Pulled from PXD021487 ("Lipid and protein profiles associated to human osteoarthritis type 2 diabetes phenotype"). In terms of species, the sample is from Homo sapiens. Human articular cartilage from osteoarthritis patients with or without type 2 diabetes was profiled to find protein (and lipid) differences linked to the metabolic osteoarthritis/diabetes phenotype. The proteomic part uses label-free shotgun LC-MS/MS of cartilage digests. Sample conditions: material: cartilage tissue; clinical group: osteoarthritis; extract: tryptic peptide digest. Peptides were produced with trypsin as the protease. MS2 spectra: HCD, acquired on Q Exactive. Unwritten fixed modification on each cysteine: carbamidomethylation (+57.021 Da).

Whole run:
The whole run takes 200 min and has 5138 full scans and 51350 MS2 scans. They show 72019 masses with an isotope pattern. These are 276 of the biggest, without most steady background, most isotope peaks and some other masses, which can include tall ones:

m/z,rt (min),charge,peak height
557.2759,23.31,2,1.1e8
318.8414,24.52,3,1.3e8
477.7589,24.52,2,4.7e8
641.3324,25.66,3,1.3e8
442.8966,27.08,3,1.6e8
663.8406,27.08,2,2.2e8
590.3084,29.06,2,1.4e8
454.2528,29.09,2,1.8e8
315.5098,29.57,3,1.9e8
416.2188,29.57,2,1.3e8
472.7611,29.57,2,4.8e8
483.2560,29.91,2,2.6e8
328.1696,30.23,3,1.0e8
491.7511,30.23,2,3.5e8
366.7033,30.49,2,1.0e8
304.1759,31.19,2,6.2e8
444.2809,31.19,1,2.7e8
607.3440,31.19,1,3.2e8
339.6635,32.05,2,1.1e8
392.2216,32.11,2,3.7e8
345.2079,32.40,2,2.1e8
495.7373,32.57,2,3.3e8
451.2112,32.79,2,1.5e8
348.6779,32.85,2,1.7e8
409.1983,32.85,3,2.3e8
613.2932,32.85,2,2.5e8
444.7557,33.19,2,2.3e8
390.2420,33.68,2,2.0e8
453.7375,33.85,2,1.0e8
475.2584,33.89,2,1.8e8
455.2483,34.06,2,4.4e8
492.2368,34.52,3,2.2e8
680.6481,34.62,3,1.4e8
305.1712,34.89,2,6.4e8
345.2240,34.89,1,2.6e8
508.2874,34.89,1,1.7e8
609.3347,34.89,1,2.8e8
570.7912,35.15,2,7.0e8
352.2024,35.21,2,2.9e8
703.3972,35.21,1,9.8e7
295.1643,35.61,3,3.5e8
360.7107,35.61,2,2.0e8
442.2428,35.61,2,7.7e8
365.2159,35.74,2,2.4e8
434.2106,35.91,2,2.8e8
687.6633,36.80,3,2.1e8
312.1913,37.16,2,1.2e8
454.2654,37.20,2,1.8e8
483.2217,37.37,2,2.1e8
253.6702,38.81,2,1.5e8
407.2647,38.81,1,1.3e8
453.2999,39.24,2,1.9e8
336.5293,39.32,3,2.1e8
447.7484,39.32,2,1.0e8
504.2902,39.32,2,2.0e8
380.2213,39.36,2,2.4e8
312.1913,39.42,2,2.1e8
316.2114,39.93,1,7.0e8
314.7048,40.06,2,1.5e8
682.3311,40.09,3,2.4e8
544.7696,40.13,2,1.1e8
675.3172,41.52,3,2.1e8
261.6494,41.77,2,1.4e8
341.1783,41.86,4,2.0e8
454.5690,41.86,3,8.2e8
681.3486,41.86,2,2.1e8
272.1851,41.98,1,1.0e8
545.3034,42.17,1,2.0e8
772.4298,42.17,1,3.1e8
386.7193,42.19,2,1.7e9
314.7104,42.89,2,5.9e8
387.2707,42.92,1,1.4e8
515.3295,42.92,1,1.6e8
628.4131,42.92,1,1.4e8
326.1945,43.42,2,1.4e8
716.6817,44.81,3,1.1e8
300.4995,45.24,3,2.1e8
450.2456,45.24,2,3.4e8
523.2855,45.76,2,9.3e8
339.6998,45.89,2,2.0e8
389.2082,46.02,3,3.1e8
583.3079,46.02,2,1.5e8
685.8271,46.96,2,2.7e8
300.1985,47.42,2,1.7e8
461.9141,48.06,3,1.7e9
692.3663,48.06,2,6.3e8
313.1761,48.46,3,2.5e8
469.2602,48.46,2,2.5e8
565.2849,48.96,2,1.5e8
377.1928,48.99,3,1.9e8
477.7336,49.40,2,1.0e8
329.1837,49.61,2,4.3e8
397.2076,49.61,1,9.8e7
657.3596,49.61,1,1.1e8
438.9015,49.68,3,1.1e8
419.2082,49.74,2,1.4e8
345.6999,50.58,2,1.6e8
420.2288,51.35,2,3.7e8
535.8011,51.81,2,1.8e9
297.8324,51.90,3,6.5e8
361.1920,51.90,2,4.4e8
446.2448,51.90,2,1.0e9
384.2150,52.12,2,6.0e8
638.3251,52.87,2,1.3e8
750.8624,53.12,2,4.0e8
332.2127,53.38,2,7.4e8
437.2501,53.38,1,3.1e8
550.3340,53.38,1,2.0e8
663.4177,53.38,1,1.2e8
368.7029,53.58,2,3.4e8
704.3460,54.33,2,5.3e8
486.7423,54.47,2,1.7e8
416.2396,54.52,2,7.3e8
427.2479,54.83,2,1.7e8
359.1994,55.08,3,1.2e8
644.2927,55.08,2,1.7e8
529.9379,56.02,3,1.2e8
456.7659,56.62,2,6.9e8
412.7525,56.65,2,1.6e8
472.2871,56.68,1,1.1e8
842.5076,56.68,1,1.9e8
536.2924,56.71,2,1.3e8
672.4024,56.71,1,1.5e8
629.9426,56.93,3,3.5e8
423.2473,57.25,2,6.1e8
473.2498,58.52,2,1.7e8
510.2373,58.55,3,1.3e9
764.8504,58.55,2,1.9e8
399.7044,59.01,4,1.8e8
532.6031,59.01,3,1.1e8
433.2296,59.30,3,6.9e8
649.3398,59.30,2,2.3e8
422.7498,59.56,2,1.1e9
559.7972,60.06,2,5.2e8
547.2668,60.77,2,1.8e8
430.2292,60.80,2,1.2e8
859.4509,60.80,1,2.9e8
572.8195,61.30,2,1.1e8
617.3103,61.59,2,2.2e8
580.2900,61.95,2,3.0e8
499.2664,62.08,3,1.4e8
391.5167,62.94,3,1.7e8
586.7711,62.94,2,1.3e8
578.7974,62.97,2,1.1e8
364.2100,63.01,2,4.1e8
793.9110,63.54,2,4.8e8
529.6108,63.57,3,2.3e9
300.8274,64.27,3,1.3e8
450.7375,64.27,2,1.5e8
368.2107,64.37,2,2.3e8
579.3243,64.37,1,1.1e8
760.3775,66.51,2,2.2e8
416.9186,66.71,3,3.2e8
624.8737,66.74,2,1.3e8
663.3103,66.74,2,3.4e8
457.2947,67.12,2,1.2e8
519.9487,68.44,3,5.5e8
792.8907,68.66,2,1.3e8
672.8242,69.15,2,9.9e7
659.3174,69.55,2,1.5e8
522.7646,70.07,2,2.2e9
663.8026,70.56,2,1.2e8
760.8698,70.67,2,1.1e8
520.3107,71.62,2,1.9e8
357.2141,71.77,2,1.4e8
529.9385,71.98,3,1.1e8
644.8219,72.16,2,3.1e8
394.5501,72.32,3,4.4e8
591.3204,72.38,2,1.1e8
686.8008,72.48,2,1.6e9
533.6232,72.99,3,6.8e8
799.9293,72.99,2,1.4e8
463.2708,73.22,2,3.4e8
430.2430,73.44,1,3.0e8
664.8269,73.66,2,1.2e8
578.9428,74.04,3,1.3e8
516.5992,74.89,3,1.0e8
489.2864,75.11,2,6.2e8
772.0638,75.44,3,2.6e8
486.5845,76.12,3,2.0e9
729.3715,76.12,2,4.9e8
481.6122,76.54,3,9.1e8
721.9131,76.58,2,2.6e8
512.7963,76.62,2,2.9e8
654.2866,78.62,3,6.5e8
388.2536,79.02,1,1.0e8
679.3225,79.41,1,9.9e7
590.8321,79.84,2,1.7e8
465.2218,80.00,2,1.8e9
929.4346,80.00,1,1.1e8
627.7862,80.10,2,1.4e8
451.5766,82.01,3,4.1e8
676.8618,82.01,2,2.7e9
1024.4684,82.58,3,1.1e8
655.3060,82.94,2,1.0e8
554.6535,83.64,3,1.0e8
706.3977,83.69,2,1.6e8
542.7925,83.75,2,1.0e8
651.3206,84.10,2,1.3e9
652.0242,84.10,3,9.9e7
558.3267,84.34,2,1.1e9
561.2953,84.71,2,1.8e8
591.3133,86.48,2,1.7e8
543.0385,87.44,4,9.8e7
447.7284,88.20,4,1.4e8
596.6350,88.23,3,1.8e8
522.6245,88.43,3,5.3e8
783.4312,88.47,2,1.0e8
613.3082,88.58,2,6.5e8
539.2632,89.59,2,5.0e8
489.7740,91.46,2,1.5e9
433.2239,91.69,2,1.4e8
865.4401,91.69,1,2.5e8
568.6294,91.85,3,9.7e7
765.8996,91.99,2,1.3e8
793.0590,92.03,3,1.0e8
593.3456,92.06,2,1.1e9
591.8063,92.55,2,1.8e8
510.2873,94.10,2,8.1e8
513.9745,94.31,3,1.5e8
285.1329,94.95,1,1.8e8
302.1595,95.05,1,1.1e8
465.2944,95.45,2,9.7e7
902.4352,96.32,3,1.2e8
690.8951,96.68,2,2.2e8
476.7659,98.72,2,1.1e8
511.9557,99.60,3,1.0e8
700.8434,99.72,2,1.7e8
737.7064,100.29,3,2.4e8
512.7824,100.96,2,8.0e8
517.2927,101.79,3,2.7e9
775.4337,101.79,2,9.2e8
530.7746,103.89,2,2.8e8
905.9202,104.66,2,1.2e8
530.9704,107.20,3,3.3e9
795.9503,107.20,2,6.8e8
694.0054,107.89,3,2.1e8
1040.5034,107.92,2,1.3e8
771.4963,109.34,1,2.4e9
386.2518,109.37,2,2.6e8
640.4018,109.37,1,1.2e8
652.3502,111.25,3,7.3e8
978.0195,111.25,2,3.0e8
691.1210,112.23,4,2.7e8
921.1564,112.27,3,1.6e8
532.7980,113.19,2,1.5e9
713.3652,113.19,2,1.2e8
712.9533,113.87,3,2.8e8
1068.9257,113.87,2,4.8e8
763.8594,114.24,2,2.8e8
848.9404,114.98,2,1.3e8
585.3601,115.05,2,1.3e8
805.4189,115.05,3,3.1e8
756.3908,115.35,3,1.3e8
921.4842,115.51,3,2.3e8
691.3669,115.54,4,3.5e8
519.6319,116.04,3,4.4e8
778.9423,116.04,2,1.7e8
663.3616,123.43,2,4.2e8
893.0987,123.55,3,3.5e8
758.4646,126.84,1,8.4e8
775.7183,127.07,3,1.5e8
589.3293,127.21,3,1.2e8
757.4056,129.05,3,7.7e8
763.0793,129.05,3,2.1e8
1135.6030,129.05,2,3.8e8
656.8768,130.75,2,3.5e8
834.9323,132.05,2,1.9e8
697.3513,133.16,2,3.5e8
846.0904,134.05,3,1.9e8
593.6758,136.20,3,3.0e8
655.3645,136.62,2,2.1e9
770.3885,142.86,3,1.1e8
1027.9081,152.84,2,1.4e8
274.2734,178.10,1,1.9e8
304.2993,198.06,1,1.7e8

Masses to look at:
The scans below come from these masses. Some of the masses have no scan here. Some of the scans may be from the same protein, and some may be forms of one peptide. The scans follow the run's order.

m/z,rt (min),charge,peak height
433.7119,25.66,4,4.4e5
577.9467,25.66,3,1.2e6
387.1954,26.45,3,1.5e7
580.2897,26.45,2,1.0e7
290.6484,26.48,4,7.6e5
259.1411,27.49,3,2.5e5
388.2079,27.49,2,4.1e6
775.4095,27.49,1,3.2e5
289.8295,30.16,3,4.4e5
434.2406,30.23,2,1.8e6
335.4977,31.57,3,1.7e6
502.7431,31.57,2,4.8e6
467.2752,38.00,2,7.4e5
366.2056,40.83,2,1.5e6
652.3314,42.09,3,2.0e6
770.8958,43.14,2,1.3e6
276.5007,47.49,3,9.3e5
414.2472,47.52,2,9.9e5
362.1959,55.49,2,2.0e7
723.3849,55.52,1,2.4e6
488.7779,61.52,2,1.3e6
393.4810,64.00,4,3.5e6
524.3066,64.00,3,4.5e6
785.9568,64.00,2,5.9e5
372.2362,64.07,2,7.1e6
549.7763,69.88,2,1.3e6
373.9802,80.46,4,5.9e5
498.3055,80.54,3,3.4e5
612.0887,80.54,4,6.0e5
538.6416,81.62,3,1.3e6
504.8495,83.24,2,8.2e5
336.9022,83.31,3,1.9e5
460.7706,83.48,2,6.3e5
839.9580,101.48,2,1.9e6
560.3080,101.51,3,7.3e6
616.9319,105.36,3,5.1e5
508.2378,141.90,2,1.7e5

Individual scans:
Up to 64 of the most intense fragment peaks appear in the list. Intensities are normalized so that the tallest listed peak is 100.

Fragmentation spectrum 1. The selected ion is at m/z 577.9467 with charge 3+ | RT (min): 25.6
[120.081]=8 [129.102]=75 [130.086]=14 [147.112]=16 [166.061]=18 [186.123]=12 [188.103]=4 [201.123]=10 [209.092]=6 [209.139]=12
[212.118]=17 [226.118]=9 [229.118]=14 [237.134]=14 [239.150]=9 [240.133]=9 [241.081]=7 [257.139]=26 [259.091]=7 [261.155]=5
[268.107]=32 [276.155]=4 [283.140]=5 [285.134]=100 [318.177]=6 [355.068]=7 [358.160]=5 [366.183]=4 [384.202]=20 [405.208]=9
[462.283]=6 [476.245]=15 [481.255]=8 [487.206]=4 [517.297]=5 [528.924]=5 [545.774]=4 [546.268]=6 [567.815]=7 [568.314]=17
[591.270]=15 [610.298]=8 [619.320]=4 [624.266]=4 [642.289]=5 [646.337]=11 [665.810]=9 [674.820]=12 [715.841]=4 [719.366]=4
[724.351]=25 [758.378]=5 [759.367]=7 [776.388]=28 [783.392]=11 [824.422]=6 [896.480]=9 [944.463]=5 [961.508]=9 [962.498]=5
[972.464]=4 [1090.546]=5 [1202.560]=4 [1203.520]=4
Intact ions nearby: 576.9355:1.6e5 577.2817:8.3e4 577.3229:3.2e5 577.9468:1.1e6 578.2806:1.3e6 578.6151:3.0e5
Fragment annotation:
* 147.112 = y1
* 261.155 = y2
* 318.177 = y3
* 405.208 = y4
* 476.245 = y5
* 591.270 = y6
* 719.366 = y7
* 776.388 = y8
* 961.508 = y10
* 481.255 = y10^2+
* 1090.546 = y11
* 545.774 = y11^2+
* 610.298 = y12^2+
* 674.820 = y13^2+
* 724.351 = y14^2+
* 528.924 = y15^3+
* 285.134 = b2
* 384.202 = b3
* 642.289 = b5
* 129.102 = y1-H2O
* 130.086 = y1-NH3
* 758.378 = y8-H2O
* 759.367 = y8-NH3
* 1202.560 = y12-NH3
* 665.810 = y13-H2O^2+
* 715.841 = y14-NH3^2+
* 257.139 = a2
* 186.123 = int(GK)
* 201.123 = int(VE-CO)
* 209.139 = int(HV-CO)
* 229.118 = int(VE)
* 237.134 = int(HV)
* 241.081 = int(EE-H2O)
* 259.091 = int(EE)
* 358.160 = int(VEE)
* 487.206 = int(VEEE)
* 120.081 = imm. F
Possible peptides: {"FHVEEEGKGKDASGNK": 0.99}
From: Phosphoglycerate kinase 1 (PGK1, P00558)

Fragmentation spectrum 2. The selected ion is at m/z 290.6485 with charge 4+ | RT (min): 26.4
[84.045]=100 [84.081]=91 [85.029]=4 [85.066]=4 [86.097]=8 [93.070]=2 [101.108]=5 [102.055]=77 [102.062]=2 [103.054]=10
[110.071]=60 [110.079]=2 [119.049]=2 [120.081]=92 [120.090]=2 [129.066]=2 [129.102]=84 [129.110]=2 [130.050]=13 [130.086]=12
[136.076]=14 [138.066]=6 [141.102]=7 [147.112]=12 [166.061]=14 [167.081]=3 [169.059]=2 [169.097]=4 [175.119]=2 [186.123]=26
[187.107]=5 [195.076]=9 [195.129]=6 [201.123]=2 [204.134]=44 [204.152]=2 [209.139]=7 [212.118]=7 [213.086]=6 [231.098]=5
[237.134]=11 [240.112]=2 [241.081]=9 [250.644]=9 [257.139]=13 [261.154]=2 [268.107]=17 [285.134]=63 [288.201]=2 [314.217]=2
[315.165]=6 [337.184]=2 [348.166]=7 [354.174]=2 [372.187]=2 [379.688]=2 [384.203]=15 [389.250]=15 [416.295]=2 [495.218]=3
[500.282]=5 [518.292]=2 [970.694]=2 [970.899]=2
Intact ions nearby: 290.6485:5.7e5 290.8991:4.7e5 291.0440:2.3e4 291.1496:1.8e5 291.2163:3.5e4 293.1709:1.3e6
Relative to scan 1, this peptide measures about 572.25 Da lighter. The peaks in common include that scan's b2, b3 and y1. Shifted by that mass, divided by the ion's charge: scan 1's y8 to 204.134 (y2 here), y10 to 389.250 (y4 here), y10^2+ to 195.129 (y4^2+ here), y11 to 518.292 (y5 here).
Fragment annotation:
* 147.112 = y1
* 204.134 = y2
* 389.250 = y4
* 195.129 = y4^2+
* 518.292 = y5
* 285.134 = b2
* 384.203 = b3
* 129.102 = y1-H2O
* 130.086 = y1-NH3
* 186.123 = y2-H2O
* 187.107 = y2-NH3
* 314.217 = y3-H2O
* 500.282 = y5-H2O
* 250.644 = y5-H2O^2+
* 315.165 = y6-H2O^2+
* 379.688 = y7-H2O^2+
* 257.139 = a2
* 372.187 = int(EGKG)
* 495.218 = int(HVEE)
* 84.045 = imm. E-H2O
* 84.081 = imm. K-NH3
* 101.108 = imm. K
* 102.055 = imm. E
* 110.071 = imm. H
* 120.081 = imm. F
Possible peptides: {"FHVEEEGKGK": 0.99}
From: Phosphoglycerate kinase 1 (PGK1, P00558)

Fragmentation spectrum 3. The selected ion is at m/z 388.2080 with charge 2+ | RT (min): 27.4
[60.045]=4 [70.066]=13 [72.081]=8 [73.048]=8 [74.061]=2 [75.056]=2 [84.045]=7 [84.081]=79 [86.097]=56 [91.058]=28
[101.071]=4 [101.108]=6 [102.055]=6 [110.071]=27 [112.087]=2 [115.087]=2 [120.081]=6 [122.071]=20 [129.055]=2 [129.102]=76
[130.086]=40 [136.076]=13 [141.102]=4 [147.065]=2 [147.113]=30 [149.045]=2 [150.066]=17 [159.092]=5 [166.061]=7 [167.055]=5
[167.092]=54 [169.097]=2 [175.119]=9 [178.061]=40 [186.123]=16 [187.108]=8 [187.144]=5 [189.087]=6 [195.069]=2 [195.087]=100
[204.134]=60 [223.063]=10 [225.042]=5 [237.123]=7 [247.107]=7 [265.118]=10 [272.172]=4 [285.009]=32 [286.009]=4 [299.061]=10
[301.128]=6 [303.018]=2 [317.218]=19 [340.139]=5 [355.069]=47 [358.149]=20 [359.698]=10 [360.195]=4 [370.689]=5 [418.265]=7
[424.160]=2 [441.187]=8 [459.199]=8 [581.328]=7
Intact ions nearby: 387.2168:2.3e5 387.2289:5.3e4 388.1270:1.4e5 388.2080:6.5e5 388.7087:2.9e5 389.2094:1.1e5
Fragment annotation:
* 147.113 = y1
* 204.134 = y2
* 317.218 = y3
* 418.265 = y4
* 581.328 = y5
* 359.698 = y6^2+
* 195.087 = b2
* 358.149 = b3
* 459.199 = b4
* 129.102 = y1-H2O
* 130.086 = y1-NH3
* 186.123 = y2-H2O
* 187.108 = y2-NH3
* 340.139 = b3-H2O
* 441.187 = b4-H2O
* 167.092 = a2
* 237.123 = int(YT-CO)
* 247.107 = int(YT-H2O)
* 265.118 = int(YT)
* 301.128 = int(HY)
* 74.061 = imm. T
* 84.081 = imm. K-NH3
* 86.097 = imm. L/I
* 101.108 = imm. K
* 110.071 = imm. H
* 136.076 = imm. Y
Possible peptides: {"GHYTIGK": 0.99}
From: Tubulin alpha-1B chain (TUBA1B, P68363) (or a close relative)

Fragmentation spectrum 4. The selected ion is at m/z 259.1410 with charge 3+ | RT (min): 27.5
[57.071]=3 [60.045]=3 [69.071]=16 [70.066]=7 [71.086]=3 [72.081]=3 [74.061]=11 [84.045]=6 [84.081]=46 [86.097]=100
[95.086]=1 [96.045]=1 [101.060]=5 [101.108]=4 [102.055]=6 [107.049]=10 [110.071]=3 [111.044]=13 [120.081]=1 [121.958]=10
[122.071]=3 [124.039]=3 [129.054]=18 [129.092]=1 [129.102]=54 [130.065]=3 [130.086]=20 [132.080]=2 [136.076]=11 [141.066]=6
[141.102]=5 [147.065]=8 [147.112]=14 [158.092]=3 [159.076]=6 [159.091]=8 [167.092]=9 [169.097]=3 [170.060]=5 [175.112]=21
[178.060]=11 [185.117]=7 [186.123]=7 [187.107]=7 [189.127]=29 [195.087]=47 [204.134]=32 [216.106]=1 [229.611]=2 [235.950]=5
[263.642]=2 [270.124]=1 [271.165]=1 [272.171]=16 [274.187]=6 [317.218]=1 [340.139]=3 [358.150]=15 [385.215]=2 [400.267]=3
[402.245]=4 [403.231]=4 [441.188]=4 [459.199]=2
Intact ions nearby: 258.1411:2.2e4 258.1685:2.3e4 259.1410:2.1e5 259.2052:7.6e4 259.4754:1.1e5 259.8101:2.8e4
The same neutral mass as scan 3, in a different charge state and at about the same time. Recurring here: that scan's b2, b3, b4, y1, y2 and y3.
Fragment annotation:
* 147.112 = y1
* 74.061 = y1^2+
* 204.134 = y2
* 317.218 = y3
* 195.087 = b2
* 358.150 = b3
* 459.199 = b4
* 129.102 = y1-H2O
* 130.086 = y1-NH3
* 186.123 = y2-H2O
* 187.107 = y2-NH3
* 340.139 = b3-H2O
* 441.188 = b4-H2O
* 167.092 = a2
* 84.081 = imm. K-NH3
* 86.097 = imm. L/I
* 101.108 = imm. K
* 110.071 = imm. H
* 136.076 = imm. Y
Possible peptides: {"GHYTIGK": 0.98}
From: Tubulin alpha-1B chain (TUBA1B, P68363) (or a close relative)

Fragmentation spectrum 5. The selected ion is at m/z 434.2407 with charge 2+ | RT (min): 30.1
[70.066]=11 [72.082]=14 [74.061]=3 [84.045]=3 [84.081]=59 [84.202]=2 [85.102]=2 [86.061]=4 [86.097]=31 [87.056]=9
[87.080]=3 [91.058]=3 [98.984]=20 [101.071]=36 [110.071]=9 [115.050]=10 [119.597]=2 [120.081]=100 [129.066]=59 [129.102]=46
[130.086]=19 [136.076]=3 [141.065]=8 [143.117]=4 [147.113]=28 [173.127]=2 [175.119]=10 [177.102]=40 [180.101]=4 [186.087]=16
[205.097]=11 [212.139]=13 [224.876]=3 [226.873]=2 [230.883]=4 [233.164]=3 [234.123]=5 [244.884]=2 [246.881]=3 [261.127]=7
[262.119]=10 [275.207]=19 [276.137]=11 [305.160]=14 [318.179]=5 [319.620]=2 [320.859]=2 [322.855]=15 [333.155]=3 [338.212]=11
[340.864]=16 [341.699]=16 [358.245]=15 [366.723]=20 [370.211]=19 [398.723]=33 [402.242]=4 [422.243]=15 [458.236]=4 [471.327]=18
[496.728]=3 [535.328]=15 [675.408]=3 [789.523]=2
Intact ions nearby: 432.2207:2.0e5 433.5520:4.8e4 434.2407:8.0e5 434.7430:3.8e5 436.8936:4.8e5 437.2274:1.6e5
Fragment annotation:
* 147.113 = y1
* 275.207 = y2
* 422.243 = y3
* 535.328 = y4
* 341.699 = y5^2+
* 370.211 = y6^2+
* 398.723 = y7^2+
* 129.066 = b2
* 186.087 = b3
* 333.155 = b4
* 129.102 = y1-H2O
* 130.086 = y1-NH3
* 358.245 = y3-CH4SO
* 471.327 = y4-CH4SO
* 338.212 = y6-CH4SO^2+
* 366.723 = y7-CH4SO^2+
* 101.071 = a2
* 305.160 = a4
* 402.242 = prec-CH4SO^2+
* 87.056 = int(GG-CO)
* 115.050 = int(GG)
* 177.102 = int(GF-CO)
* 205.097 = int(GF)
* 261.127 = int(LM[Oxidation])
* 262.119 = int(GGF)
* 276.137 = int(M[Oxidation]K)
* 318.179 = int(GFL)
* 84.081 = imm. K-NH3
* 86.097 = imm. L/I
* 120.081 = imm. F
Possible peptides: {"AGGFLM[Oxidation]KK": 0.99}
From: Phosphoglycerate kinase 1 (PGK1, P00558)

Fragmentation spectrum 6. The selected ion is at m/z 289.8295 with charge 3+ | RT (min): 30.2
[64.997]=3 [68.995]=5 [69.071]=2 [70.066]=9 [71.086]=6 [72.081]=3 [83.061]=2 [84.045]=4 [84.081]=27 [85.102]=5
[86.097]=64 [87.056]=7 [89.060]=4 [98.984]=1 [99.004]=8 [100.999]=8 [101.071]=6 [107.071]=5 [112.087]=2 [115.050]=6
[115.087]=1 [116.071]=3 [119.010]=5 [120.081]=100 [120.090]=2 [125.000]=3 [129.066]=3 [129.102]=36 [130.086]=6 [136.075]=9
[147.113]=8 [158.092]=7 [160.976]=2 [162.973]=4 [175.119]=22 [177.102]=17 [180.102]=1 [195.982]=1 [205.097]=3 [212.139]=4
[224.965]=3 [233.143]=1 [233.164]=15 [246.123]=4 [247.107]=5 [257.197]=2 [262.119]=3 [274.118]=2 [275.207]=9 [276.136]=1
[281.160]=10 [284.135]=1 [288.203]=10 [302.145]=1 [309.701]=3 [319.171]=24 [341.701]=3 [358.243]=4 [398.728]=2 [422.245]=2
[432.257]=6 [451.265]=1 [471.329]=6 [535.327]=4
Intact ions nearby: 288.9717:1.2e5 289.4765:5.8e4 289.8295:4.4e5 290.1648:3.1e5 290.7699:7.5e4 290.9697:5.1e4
Same neutral mass as scan 5, at another charge and at about the same time. Shared peaks include that scan's b2, y1, y2, y3, y4 and y5^2+.
Fragment annotation:
* 147.113 = y1
* 275.207 = y2
* 422.245 = y3
* 535.327 = y4
* 341.701 = y5^2+
* 129.066 = b2
* 129.102 = y1-H2O
* 130.086 = y1-NH3
* 257.197 = y2-H2O
* 358.243 = y3-CH4SO
* 471.329 = y4-CH4SO
* 309.701 = y5-CH4SO^2+
* 101.071 = a2
* 158.092 = a3
* 262.119 = int(GGF)
* 84.081 = imm. K-NH3
* 86.097 = imm. L/I
* 120.081 = imm. F
Possible peptides: {"AGGFLM[Oxidation]KK": 0.99}
From: Phosphoglycerate kinase 1 (PGK1, P00558)

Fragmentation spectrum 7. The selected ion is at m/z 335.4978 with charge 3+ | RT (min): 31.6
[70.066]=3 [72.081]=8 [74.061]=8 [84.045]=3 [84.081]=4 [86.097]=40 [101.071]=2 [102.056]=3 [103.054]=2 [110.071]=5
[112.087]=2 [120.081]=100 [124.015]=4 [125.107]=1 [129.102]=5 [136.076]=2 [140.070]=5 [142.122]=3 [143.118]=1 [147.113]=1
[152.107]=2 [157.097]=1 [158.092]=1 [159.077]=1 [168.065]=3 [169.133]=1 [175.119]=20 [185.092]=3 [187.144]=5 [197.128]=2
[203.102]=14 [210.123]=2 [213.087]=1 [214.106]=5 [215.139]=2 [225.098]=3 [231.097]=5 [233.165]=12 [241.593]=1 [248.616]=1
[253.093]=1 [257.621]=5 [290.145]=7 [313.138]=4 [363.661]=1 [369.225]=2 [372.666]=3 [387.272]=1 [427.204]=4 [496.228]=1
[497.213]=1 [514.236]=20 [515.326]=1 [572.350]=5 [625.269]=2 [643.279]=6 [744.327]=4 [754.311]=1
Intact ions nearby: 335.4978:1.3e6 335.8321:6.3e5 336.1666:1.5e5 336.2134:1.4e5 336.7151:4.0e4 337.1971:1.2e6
Fragment annotation:
* 175.119 = y1
* 290.145 = y2
* 427.204 = y3
* 214.106 = y3^2+
* 514.236 = y4
* 257.621 = y4^2+
* 643.279 = y5
* 744.327 = y6
* 372.666 = y6^2+
* 158.092 = y1-NH3
* 496.228 = y4-H2O
* 497.213 = y4-NH3
* 248.616 = y4-H2O^2+
* 625.269 = y5-H2O
* 313.138 = y5-H2O^2+
* 363.661 = y6-H2O^2+
* 233.165 = a2
* 187.144 = int(LT-CO)
* 197.128 = int(LT-H2O)
* 203.102 = int(TE-CO)
* 213.087 = int(TE-H2O)
* 215.139 = int(LT)
* 225.098 = int(SH)
* 231.097 = int(TE)
* 253.093 = int(HD)
* 74.061 = imm. T
* 84.045 = imm. E-H2O
* 86.097 = imm. L/I
* 102.056 = imm. E
* 110.071 = imm. H
* 112.087 = imm. R-NH3
* 120.081 = imm. F
Possible peptides: {"FLTESHDR": 0.99}
From: Serine protease HTRA1 (HTRA1, Q92743)

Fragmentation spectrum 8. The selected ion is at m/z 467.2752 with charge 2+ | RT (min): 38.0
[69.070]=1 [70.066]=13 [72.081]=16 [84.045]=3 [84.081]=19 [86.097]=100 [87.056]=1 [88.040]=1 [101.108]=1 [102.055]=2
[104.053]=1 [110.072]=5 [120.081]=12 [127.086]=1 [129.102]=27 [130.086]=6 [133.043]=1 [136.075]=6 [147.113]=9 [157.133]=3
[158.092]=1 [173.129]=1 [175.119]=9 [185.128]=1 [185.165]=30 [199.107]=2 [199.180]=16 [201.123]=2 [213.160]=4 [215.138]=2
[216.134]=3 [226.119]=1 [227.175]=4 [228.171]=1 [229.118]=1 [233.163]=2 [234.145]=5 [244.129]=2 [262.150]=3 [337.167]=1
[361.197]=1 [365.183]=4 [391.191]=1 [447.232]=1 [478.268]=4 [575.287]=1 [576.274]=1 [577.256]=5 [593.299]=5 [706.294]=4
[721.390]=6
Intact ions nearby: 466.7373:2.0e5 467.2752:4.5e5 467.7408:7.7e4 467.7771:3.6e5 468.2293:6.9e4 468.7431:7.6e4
Fragment annotation:
* 147.113 = y1
* 234.145 = y2
* 365.183 = y3
* 478.268 = y4
* 593.299 = y5
* 721.390 = y6
* 361.197 = y6^2+
* 213.160 = b2
* 129.102 = y1-H2O
* 130.086 = y1-NH3
* 216.134 = y2-H2O
* 575.287 = y5-H2O
* 576.274 = y5-NH3
* 185.165 = a2
* 201.123 = int(DL-CO)
* 228.171 = int(VK)
* 229.118 = int(DL)
* 244.129 = int(KD)
* 72.081 = imm. V
* 84.081 = imm. K-NH3
* 86.097 = imm. L/I
* 88.040 = imm. D
* 101.108 = imm. K
* 104.053 = imm. M
Possible peptides: {"IVKDLMSK": 0.99}
From: Phosphoglycerate kinase 1 (PGK1, P00558)

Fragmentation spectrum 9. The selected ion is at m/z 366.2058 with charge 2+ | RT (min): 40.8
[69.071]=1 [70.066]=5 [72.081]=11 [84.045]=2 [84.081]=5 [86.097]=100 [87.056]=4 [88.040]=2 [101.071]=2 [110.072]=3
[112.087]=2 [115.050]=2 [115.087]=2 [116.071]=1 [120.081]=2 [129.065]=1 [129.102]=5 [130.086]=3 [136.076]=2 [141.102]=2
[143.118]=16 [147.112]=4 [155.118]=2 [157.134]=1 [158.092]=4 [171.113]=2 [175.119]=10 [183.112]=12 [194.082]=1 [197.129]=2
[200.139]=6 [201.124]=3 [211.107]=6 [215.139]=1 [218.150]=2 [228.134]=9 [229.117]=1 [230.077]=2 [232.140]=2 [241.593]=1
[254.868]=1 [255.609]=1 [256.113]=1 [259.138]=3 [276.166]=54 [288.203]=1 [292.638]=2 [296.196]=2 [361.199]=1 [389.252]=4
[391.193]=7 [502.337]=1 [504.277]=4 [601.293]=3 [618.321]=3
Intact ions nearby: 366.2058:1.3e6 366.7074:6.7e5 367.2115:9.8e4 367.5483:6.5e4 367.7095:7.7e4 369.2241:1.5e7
Fragment annotation:
* 175.119 = y1
* 276.166 = y2
* 391.193 = y3
* 504.277 = y4
* 618.321 = y6
* 171.113 = b2
* 228.134 = b3
* 158.092 = y1-NH3
* 259.138 = y2-NH3
* 601.293 = y6-NH3
* 143.118 = a2
* 200.139 = a3
* 87.056 = int(GG-CO)
* 115.050 = int(GG)
* 201.124 = int(LD-CO)
* 229.117 = int(LD)
* 86.097 = imm. L/I
* 88.040 = imm. D
* 112.087 = imm. R-NH3
Possible peptides: {"LGGLDTR": 0.85}

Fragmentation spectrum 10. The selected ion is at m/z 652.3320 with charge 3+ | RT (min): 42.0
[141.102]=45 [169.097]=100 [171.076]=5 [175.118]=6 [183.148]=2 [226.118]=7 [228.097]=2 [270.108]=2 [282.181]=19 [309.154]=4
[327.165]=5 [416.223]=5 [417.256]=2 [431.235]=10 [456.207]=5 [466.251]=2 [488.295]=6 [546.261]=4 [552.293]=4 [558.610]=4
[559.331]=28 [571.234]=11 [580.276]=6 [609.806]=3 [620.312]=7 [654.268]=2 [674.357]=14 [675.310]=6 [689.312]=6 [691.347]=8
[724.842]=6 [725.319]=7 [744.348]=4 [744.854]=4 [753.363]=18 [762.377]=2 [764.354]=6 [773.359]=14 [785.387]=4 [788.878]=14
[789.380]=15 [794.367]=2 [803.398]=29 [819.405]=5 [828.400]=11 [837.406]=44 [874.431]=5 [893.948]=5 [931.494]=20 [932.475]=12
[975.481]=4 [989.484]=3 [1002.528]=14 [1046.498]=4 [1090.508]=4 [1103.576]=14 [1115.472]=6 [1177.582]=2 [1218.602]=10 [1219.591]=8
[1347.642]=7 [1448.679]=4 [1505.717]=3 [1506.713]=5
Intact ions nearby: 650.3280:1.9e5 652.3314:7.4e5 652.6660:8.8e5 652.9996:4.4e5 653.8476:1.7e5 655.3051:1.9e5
Fragment annotation: none made
Possible peptides: no reliable match

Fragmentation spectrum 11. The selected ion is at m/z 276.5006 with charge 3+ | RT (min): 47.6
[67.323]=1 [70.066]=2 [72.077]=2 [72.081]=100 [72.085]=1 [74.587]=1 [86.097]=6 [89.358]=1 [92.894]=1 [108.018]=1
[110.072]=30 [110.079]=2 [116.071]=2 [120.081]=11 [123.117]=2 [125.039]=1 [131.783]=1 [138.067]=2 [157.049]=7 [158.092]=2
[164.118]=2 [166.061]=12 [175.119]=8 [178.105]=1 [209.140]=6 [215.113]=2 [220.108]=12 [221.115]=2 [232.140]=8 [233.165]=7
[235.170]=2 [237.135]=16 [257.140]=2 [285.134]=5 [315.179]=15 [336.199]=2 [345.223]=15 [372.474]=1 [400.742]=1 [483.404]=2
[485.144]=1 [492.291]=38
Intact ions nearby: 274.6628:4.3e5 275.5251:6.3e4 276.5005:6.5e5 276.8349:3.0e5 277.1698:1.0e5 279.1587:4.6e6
Fragment annotation:
* 175.119 = y1
* 232.140 = y2
* 345.223 = y3
* 492.291 = y4
* 315.179 = y5^2+
* 336.199 = b3
* 158.092 = y1-NH3
* 215.113 = y2-NH3
* 209.140 = int(VH-CO)
* 237.135 = int(VH)
* 257.140 = int(HF-CO)
* 285.134 = int(HF)
* 72.081 = imm. V
* 86.097 = imm. L/I
* 110.072 = imm. H
* 120.081 = imm. F
Possible peptides: {"VVHFLGR": 0.98}
From: Glycogenin-1 (GYG1, P46976)

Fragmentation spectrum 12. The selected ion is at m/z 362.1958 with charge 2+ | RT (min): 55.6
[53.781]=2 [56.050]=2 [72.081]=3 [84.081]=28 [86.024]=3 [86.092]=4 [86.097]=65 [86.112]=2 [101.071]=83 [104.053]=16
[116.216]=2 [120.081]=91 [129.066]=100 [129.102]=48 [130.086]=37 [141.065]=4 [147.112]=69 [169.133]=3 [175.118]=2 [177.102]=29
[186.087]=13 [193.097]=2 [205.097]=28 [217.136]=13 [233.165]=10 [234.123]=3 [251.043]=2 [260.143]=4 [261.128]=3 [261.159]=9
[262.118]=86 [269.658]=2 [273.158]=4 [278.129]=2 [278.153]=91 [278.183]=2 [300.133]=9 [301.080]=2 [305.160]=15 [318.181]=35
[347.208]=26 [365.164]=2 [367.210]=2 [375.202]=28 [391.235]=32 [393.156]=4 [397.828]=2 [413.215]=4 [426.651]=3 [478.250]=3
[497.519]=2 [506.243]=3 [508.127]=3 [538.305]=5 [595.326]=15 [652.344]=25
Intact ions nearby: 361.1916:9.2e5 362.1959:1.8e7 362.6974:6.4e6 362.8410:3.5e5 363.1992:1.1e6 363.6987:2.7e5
Against scan 6, the neutral mass is about 144.09 Da lighter. The peaks in common include that scan's b2 and y1. Moved by the same mass, divided by the ion's charge: scan 6's y3 to 278.153 (y2 here), y4 to 391.235 (y3 here), y5^2+ to 269.658 (y4^2+ here).
Fragment annotation:
* 147.112 = y1
* 278.153 = y2
* 391.235 = y3
* 538.305 = y4
* 269.658 = y4^2+
* 595.326 = y5
* 652.344 = y6
* 129.066 = b2
* 186.087 = b3
* 129.102 = y1-H2O
* 130.086 = y1-NH3
* 260.143 = y2-H2O
* 261.128 = y2-NH3
* 101.071 = a2
* 177.102 = int(GF-CO)
* 205.097 = int(GF)
* 233.165 = int(FL-CO)
* 261.159 = int(FL)
* 262.118 = int(GGF)
* 318.181 = int(GFL)
* 375.202 = int(GGFL)
* 84.081 = imm. K-NH3
* 86.097 = imm. L/I
* 104.053 = imm. M
* 120.081 = imm. F
Possible peptides: {"AGGFLMK": 0.99}
From: Phosphoglycerate kinase 1 (PGK1, P00558)

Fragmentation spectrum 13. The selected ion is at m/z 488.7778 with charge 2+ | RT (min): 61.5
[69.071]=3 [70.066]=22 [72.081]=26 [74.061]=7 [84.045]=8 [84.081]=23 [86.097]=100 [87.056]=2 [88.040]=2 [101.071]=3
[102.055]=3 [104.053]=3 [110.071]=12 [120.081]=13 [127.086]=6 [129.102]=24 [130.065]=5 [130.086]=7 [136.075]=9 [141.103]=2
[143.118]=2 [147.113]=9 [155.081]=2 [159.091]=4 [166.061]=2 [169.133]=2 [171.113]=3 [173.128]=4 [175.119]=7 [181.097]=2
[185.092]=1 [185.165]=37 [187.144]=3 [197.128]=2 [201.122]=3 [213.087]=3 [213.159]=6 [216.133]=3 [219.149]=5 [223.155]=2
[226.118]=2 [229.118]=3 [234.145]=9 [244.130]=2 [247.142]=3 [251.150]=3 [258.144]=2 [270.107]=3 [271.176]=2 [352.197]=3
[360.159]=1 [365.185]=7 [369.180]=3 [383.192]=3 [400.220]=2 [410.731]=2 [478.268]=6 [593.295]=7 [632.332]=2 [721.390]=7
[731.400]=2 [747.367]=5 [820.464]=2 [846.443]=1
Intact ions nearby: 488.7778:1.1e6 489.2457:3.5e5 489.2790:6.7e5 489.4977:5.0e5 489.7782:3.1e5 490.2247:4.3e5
Fragment annotation: none made
Possible peptides: none found

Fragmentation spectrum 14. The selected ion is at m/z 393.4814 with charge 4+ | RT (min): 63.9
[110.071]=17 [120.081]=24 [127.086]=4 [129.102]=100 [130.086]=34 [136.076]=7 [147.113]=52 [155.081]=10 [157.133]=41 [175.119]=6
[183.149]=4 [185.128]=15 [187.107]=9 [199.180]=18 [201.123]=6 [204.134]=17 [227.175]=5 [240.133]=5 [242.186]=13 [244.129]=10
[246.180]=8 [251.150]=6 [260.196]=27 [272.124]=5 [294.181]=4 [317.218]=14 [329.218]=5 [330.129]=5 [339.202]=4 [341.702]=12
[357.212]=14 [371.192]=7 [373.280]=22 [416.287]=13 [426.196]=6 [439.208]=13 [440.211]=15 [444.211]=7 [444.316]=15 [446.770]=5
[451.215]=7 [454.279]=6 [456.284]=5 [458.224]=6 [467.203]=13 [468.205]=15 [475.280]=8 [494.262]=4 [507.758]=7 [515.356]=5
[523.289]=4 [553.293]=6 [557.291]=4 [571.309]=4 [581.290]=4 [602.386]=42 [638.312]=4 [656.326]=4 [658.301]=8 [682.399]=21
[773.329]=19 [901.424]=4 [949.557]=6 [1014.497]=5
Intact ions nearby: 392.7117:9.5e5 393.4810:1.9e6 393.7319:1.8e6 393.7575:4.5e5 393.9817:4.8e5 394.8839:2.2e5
Fragment annotation:
* 147.113 = y1
* 260.196 = y2
* 373.280 = y3
* 444.316 = y4
* 242.186 = b2
* 357.212 = b3
* 456.284 = b4
* 571.309 = b5
* 507.758 = b9^2+
* 129.102 = y1-H2O
* 130.086 = y1-NH3
* 339.202 = b3-H2O
* 553.293 = b5-H2O
* 329.218 = a3
* 330.129 = int(DVD)
* 371.192 = int(ADIA)
* 444.211 = int(DEKA)
* 458.224 = int(KDVD)
Possible peptides: {"IKDVDEKADIALIK": 0.99}
From: Serine protease HTRA1 (HTRA1, Q92743)

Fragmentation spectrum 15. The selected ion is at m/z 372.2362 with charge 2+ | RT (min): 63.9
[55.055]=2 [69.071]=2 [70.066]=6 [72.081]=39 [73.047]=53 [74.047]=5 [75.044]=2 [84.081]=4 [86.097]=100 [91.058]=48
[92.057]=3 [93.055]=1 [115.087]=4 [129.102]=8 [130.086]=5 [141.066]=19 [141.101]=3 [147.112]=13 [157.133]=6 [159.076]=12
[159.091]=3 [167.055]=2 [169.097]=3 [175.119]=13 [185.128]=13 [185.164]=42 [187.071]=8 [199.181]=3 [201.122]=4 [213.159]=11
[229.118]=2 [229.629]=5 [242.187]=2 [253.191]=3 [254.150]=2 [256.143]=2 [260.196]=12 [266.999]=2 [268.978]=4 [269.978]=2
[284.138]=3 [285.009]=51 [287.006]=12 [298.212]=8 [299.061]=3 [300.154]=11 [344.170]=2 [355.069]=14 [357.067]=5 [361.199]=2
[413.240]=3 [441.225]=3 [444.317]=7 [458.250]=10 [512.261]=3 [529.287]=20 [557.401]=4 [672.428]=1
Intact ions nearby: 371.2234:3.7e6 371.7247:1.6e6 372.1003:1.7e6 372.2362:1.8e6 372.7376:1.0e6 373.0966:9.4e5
Compared with scan 14, the neutral mass is about 827.44 Da lighter. The peaks in common include scan 14's y1, y2 and y4.
Fragment annotation:
* 147.112 = y1
* 260.196 = y2
* 444.317 = y4
* 557.401 = y5
* 672.428 = y6
* 187.071 = b2
* 300.154 = b3
* 129.102 = y1-H2O
* 130.086 = y1-NH3
* 242.187 = y2-H2O
* 159.076 = a2
* 298.212 = int(IAL)
* 413.240 = int(DIAL)
* 84.081 = imm. K-NH3
* 86.097 = imm. L/I
Possible peptides: {"ADIALIK": 0.95}
From: Serine protease HTRA1 (HTRA1, Q92743) (or a close relative)

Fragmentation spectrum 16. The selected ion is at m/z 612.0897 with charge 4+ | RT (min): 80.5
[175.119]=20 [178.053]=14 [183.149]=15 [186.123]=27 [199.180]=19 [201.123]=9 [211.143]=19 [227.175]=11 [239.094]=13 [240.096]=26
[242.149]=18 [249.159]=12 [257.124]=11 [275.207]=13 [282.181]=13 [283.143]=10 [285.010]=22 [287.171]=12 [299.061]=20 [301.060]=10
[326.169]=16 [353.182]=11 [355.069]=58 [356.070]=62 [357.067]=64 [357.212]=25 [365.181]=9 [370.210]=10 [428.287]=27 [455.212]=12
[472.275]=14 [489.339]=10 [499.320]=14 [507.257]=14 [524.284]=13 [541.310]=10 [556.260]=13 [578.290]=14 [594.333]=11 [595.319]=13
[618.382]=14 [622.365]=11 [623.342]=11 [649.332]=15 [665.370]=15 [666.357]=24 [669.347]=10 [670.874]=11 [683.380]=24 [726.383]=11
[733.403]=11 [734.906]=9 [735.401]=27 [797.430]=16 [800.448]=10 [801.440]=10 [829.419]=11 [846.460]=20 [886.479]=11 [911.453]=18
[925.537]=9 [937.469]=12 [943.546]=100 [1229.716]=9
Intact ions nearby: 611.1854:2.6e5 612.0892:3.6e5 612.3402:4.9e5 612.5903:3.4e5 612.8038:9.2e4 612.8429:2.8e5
Fragment annotation:
* 275.207 = y2
* 489.339 = y4
* 618.382 = y5
* 733.403 = y6
* 943.546 = y8
* 472.275 = y8^2+
* 1229.716 = y11
* 800.448 = y14^2+
* 257.124 = b2
* 370.210 = b3
* 541.310 = b4
* 683.380 = b6
* 846.460 = b7
* 925.537 = y8-H2O
* 670.874 = y12-H2O^2+
* 734.906 = y13-H2O^2+
* 735.401 = y13-NH3^2+
* 240.096 = b2-NH3
* 353.182 = b3-NH3
* 524.284 = b4-NH3
* 594.333 = b5-H2O
* 595.319 = b5-NH3
* 665.370 = b6-H2O
* 666.357 = b6-NH3
* 829.419 = b7-NH3
* 287.171 = int(TGK)
* 326.169 = int(PLD)
* 455.212 = int(PLDE)
* 556.260 = int(PLDET)
* 669.347 = int(PLDETL)
Possible peptides: {"QQIK[Carbamyl]AAYLQETGKPLDETLKK": 0.90}
From: Annexin A1 (ANXA1, P04083)

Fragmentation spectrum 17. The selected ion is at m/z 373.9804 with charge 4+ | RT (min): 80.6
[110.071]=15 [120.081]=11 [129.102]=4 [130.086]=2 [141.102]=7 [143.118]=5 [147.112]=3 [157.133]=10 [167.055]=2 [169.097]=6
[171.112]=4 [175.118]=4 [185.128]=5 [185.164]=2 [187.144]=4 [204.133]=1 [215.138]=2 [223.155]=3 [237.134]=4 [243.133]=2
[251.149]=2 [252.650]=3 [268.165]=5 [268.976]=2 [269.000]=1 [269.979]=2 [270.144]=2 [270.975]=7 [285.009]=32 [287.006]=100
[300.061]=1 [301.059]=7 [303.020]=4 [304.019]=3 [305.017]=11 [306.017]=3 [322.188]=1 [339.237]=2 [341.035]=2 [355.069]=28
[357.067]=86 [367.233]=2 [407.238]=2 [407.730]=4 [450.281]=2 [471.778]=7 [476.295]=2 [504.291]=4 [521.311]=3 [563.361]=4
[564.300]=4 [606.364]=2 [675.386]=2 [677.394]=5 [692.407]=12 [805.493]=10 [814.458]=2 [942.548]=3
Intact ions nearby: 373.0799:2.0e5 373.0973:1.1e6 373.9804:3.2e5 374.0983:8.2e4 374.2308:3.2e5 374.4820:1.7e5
Fragment annotation:
* 147.112 = y1
* 450.281 = y3
* 563.361 = y4
* 692.407 = y5
* 805.493 = y6
* 942.548 = y7
* 471.778 = y7^2+
* 521.311 = y8^2+
* 606.364 = y10^2+
* 185.128 = b2
* 129.102 = y1-H2O
* 130.086 = y1-NH3
* 675.386 = y5-NH3
* 157.133 = a2
* 110.071 = imm. H
* 120.081 = imm. F
Possible peptides: {"IAPAVVHIELFRK": 0.99}
From: Serine protease HTRA1 (HTRA1, Q92743)

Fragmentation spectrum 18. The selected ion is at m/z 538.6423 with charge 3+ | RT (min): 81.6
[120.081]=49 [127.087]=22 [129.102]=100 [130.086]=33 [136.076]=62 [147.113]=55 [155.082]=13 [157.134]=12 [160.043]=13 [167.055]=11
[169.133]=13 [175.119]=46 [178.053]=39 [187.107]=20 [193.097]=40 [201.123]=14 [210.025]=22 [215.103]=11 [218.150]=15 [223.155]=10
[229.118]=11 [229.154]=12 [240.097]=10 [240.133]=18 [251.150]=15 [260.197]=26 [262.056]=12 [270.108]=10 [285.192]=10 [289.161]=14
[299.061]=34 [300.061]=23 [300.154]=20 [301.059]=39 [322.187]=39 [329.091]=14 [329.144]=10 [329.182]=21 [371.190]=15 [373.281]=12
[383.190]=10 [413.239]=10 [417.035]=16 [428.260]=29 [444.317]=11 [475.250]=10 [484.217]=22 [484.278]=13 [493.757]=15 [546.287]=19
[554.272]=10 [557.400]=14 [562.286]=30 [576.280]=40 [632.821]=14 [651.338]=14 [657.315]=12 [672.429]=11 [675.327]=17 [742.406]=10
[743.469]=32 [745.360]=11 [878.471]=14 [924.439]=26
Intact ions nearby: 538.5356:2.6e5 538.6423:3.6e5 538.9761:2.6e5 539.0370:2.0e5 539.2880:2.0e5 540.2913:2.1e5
Relative to scan 14, the neutral mass is about 43.01 Da heavier. Recurring here: scan 14's y1, y2, y3 and y4. Shifted by that mass: scan 14's b2 to 285.192.
Fragment annotation:
* 147.113 = y1
* 260.197 = y2
* 373.281 = y3
* 444.317 = y4
* 557.400 = y5
* 672.429 = y6
* 743.469 = y7
* 285.192 = b2
* 129.102 = y1-H2O
* 130.086 = y1-NH3
* 742.406 = y13-NH3^2+
* 383.190 = b3-NH3
Possible peptides: {"IK[Carbamyl]DVDEKADIALIK": 0.75, "[Carbamyl]-IKDVDEKADIALIK": 0.10}
From: Serine protease HTRA1 (HTRA1, Q92743)

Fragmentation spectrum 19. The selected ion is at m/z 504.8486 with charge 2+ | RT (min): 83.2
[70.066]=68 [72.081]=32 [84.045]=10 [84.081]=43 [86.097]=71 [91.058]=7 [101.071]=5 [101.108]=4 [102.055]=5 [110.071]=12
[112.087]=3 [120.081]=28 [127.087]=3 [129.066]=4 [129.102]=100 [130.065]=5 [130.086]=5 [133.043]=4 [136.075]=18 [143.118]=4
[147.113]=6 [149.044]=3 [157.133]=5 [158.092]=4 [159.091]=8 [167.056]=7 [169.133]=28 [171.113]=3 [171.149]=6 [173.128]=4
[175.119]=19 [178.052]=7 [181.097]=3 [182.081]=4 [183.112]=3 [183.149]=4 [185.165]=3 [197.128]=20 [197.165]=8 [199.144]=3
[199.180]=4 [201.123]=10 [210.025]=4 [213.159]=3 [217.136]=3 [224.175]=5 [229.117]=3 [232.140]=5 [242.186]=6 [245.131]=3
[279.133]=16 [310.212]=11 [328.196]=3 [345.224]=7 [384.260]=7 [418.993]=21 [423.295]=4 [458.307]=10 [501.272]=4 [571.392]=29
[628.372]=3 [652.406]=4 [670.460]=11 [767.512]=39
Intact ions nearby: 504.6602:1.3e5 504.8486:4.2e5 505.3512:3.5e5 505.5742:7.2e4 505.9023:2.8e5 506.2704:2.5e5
Fragment annotation:
* 175.119 = y1
* 232.140 = y2
* 345.224 = y3
* 458.307 = y4
* 571.392 = y5
* 670.460 = y6
* 767.512 = y7
* 384.260 = y7^2+
* 242.186 = b2
* 158.092 = y1-NH3
* 328.196 = y3-NH3
* 224.175 = b2-H2O
* 101.108 = a1
* 143.118 = int(LG-CO)
* 169.133 = int(PV-CO)
* 171.113 = int(LG)
* 185.165 = int(VL-CO)
* 197.128 = int(PV)
* 213.159 = int(VL)
* 310.212 = int(LPV)
* 423.295 = int(LPVL)
* 70.066 = imm. P
* 72.081 = imm. V
* 84.081 = imm. K-NH3
* 86.097 = imm. L/I
* 112.087 = imm. R-NH3
Possible peptides: {"KLPVLLLGR": 0.99}
From: Serine protease HTRA1 (HTRA1, Q92743)

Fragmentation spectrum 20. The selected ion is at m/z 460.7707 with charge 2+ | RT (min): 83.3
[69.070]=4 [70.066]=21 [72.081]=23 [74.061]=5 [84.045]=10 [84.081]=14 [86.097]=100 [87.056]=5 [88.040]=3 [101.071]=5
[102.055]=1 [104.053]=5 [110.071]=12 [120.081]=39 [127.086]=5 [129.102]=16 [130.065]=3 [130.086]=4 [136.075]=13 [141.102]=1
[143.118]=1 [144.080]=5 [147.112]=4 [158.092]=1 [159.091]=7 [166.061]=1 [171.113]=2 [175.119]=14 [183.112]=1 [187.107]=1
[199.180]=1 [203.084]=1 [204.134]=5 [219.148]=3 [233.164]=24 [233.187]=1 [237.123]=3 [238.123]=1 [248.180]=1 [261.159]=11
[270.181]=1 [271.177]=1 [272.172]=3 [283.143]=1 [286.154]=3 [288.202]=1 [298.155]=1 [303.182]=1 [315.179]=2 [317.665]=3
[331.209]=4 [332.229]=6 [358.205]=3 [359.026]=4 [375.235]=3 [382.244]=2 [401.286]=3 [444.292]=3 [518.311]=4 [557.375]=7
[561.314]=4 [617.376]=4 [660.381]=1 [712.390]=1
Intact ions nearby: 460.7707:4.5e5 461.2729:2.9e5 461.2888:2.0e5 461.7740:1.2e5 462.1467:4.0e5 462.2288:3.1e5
Fragment annotation:
* 147.112 = y1
* 204.134 = y2
* 375.235 = y3
* 561.314 = y4
* 660.381 = y5
* 261.159 = b2
* 129.102 = y1-H2O
* 130.086 = y1-NH3
* 187.107 = y2-NH3
* 358.205 = y3-NH3
* 233.164 = a2
* 332.229 = a3
* 286.154 = int(VW)
* 72.081 = imm. V
* 84.081 = imm. K-NH3
* 86.097 = imm. L/I
* 120.081 = imm. F
* 159.091 = imm. W
Possible peptides: {"IFVWK[Carbamyl]GK": 0.70}
From: Gelsolin (GSN, P06396) (or a close relative), if the peptide is right

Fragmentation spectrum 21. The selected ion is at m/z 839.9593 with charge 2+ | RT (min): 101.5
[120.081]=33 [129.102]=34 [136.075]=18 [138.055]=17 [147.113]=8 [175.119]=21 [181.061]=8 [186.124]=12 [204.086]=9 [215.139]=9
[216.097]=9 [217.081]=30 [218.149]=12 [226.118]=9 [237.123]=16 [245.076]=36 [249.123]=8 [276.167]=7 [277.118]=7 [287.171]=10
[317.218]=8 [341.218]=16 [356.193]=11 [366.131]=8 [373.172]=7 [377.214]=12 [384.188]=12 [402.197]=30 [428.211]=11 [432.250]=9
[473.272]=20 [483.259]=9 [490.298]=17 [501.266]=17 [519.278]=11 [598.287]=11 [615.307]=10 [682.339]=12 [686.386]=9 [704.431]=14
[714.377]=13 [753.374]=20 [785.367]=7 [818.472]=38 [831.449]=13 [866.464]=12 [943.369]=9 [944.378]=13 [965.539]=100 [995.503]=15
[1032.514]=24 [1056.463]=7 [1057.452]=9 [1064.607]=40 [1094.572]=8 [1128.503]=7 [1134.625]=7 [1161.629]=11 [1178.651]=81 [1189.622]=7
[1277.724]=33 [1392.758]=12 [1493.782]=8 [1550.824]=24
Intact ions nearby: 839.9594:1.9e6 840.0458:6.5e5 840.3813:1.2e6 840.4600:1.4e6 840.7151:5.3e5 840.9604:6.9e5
Fragment annotation:
* 175.119 = y1
* 276.167 = y2
* 377.214 = y3
* 490.298 = y4
* 704.431 = y6
* 818.472 = y7
* 965.539 = y8
* 1064.607 = y9
* 1178.651 = y10
* 1277.724 = y11
* 1392.758 = y12
* 1493.782 = y13
* 1550.824 = y14
* 186.124 = b2
* 287.171 = b3
* 402.197 = b4
* 501.266 = b5
* 615.307 = b6
* 714.377 = b7
* 1189.622 = b11
* 473.272 = y4-NH3
* 1161.629 = y10-NH3
* 384.188 = b4-H2O
* 483.259 = b5-H2O
* 598.287 = b6-NH3
* 686.386 = a7
* 831.449 = prec-NH3^2+
* 215.139 = int(TI)
* 216.097 = int(NT)
* 217.081 = int(TD)
* 373.172 = int(GTDV)
* 428.211 = int(DVNV)
* 120.081 = imm. F
Possible peptides: {"KGTDVNVFNTILTTR": 0.99}
From: Annexin A1 (ANXA1, P04083)

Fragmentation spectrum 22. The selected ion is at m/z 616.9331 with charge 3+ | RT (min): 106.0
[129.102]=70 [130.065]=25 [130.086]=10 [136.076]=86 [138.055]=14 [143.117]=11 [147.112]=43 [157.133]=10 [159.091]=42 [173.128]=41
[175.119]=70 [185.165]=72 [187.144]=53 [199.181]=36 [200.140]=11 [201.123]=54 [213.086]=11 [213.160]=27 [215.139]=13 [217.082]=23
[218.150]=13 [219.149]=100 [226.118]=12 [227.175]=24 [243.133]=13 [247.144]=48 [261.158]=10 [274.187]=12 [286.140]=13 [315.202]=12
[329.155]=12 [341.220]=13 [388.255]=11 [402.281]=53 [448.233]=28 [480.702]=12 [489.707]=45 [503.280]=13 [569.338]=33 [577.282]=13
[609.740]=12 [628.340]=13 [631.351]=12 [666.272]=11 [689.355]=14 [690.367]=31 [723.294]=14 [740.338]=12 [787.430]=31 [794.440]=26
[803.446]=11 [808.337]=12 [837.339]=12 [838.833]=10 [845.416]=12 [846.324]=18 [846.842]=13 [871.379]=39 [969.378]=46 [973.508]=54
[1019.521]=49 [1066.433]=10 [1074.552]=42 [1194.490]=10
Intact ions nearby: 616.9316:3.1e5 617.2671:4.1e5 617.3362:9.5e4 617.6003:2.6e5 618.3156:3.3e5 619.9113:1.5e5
Fragment annotation: none made
Possible peptides: not identified

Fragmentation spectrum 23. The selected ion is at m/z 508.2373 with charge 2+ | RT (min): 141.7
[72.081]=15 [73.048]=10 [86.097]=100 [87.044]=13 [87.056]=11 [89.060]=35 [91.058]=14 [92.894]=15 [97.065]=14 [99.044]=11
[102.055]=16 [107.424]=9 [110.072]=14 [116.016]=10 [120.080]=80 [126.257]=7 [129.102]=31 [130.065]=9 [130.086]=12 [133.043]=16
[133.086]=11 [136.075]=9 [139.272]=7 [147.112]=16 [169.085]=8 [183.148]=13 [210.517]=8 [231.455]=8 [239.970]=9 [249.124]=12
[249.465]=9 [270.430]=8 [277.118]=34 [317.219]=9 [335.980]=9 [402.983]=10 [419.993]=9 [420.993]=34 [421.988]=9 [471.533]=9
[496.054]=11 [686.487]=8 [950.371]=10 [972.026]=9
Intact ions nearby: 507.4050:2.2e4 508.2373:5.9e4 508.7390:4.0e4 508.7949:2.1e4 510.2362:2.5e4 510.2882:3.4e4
Fragment annotation: none made
Possible peptides: none found

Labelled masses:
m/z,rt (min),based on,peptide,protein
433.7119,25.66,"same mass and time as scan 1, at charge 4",FHVEEEGKGKDASGNK,PGK1
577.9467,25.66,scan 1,FHVEEEGKGKDASGNK,PGK1
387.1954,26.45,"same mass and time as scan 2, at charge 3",FHVEEEGKGK,PGK1
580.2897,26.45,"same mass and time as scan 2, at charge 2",FHVEEEGKGK,PGK1
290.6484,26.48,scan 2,FHVEEEGKGK,PGK1
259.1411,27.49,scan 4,GHYTIGK,TUBA1B (or a close relative)
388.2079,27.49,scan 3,GHYTIGK,TUBA1B (or a close relative)
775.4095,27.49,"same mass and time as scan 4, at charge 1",GHYTIGK,TUBA1B (or a close relative)
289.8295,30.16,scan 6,AGGFLM[Oxidation]KK,PGK1
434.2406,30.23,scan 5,AGGFLM[Oxidation]KK,PGK1
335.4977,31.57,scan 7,FLTESHDR,HTRA1
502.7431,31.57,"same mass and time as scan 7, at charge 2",FLTESHDR,HTRA1
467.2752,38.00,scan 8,IVKDLMSK,PGK1
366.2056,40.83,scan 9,LGGLDTR,-
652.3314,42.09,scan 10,no label,-
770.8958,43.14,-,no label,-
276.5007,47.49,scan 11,VVHFLGR,GYG1
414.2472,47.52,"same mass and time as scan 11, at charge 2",VVHFLGR,GYG1
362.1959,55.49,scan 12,AGGFLMK,PGK1
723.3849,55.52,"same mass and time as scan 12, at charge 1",AGGFLMK,PGK1
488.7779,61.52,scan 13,no label,-
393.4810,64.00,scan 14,IKDVDEKADIALIK,HTRA1
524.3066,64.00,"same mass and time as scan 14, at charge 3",IKDVDEKADIALIK,HTRA1
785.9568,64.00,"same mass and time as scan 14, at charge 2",IKDVDEKADIALIK,HTRA1
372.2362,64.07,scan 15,ADIALIK,HTRA1 (or a close relative)
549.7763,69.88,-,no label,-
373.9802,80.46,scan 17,IAPAVVHIELFRK,HTRA1
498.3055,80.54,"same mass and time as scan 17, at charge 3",IAPAVVHIELFRK,HTRA1
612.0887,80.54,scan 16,QQIK[Carbamyl]AAYLQETGKPLDETLKK,ANXA1
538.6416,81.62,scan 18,IK[Carbamyl]DVDEKADIALIK (site uncertain),HTRA1
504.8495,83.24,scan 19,KLPVLLLGR,HTRA1
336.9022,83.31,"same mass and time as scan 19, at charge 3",KLPVLLLGR,HTRA1
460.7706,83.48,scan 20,IFVWK[Carbamyl]GK (uncertain),"GSN (or a close relative), if the peptide is right"
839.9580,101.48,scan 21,KGTDVNVFNTILTTR,ANXA1
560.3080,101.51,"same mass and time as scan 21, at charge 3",KGTDVNVFNTILTTR,ANXA1
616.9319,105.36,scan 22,no label,-
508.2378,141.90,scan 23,no label,-

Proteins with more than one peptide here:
- Scans 1, 2, 5, 6, 8 and 12: 5 peptides of Phosphoglycerate kinase 1 (PGK1, P00558). These scans cover residues 124-139, 185-192 and 265-272 of its 417 residues.
- Scans 7, 14, 15, 17, 18 and 19: 5 peptides of Serine protease HTRA1 (HTRA1, Q92743). These scans cover residues 179-191, 242-255, 261-269 and 363-370 of its 480 residues. 1 of the peptides could also come from a close relative.
- Scans 16 and 21: 2 peptides of Annexin A1 (ANXA1, P04083). These scans cover residues 78-98 and 214-228 of its 346 residues.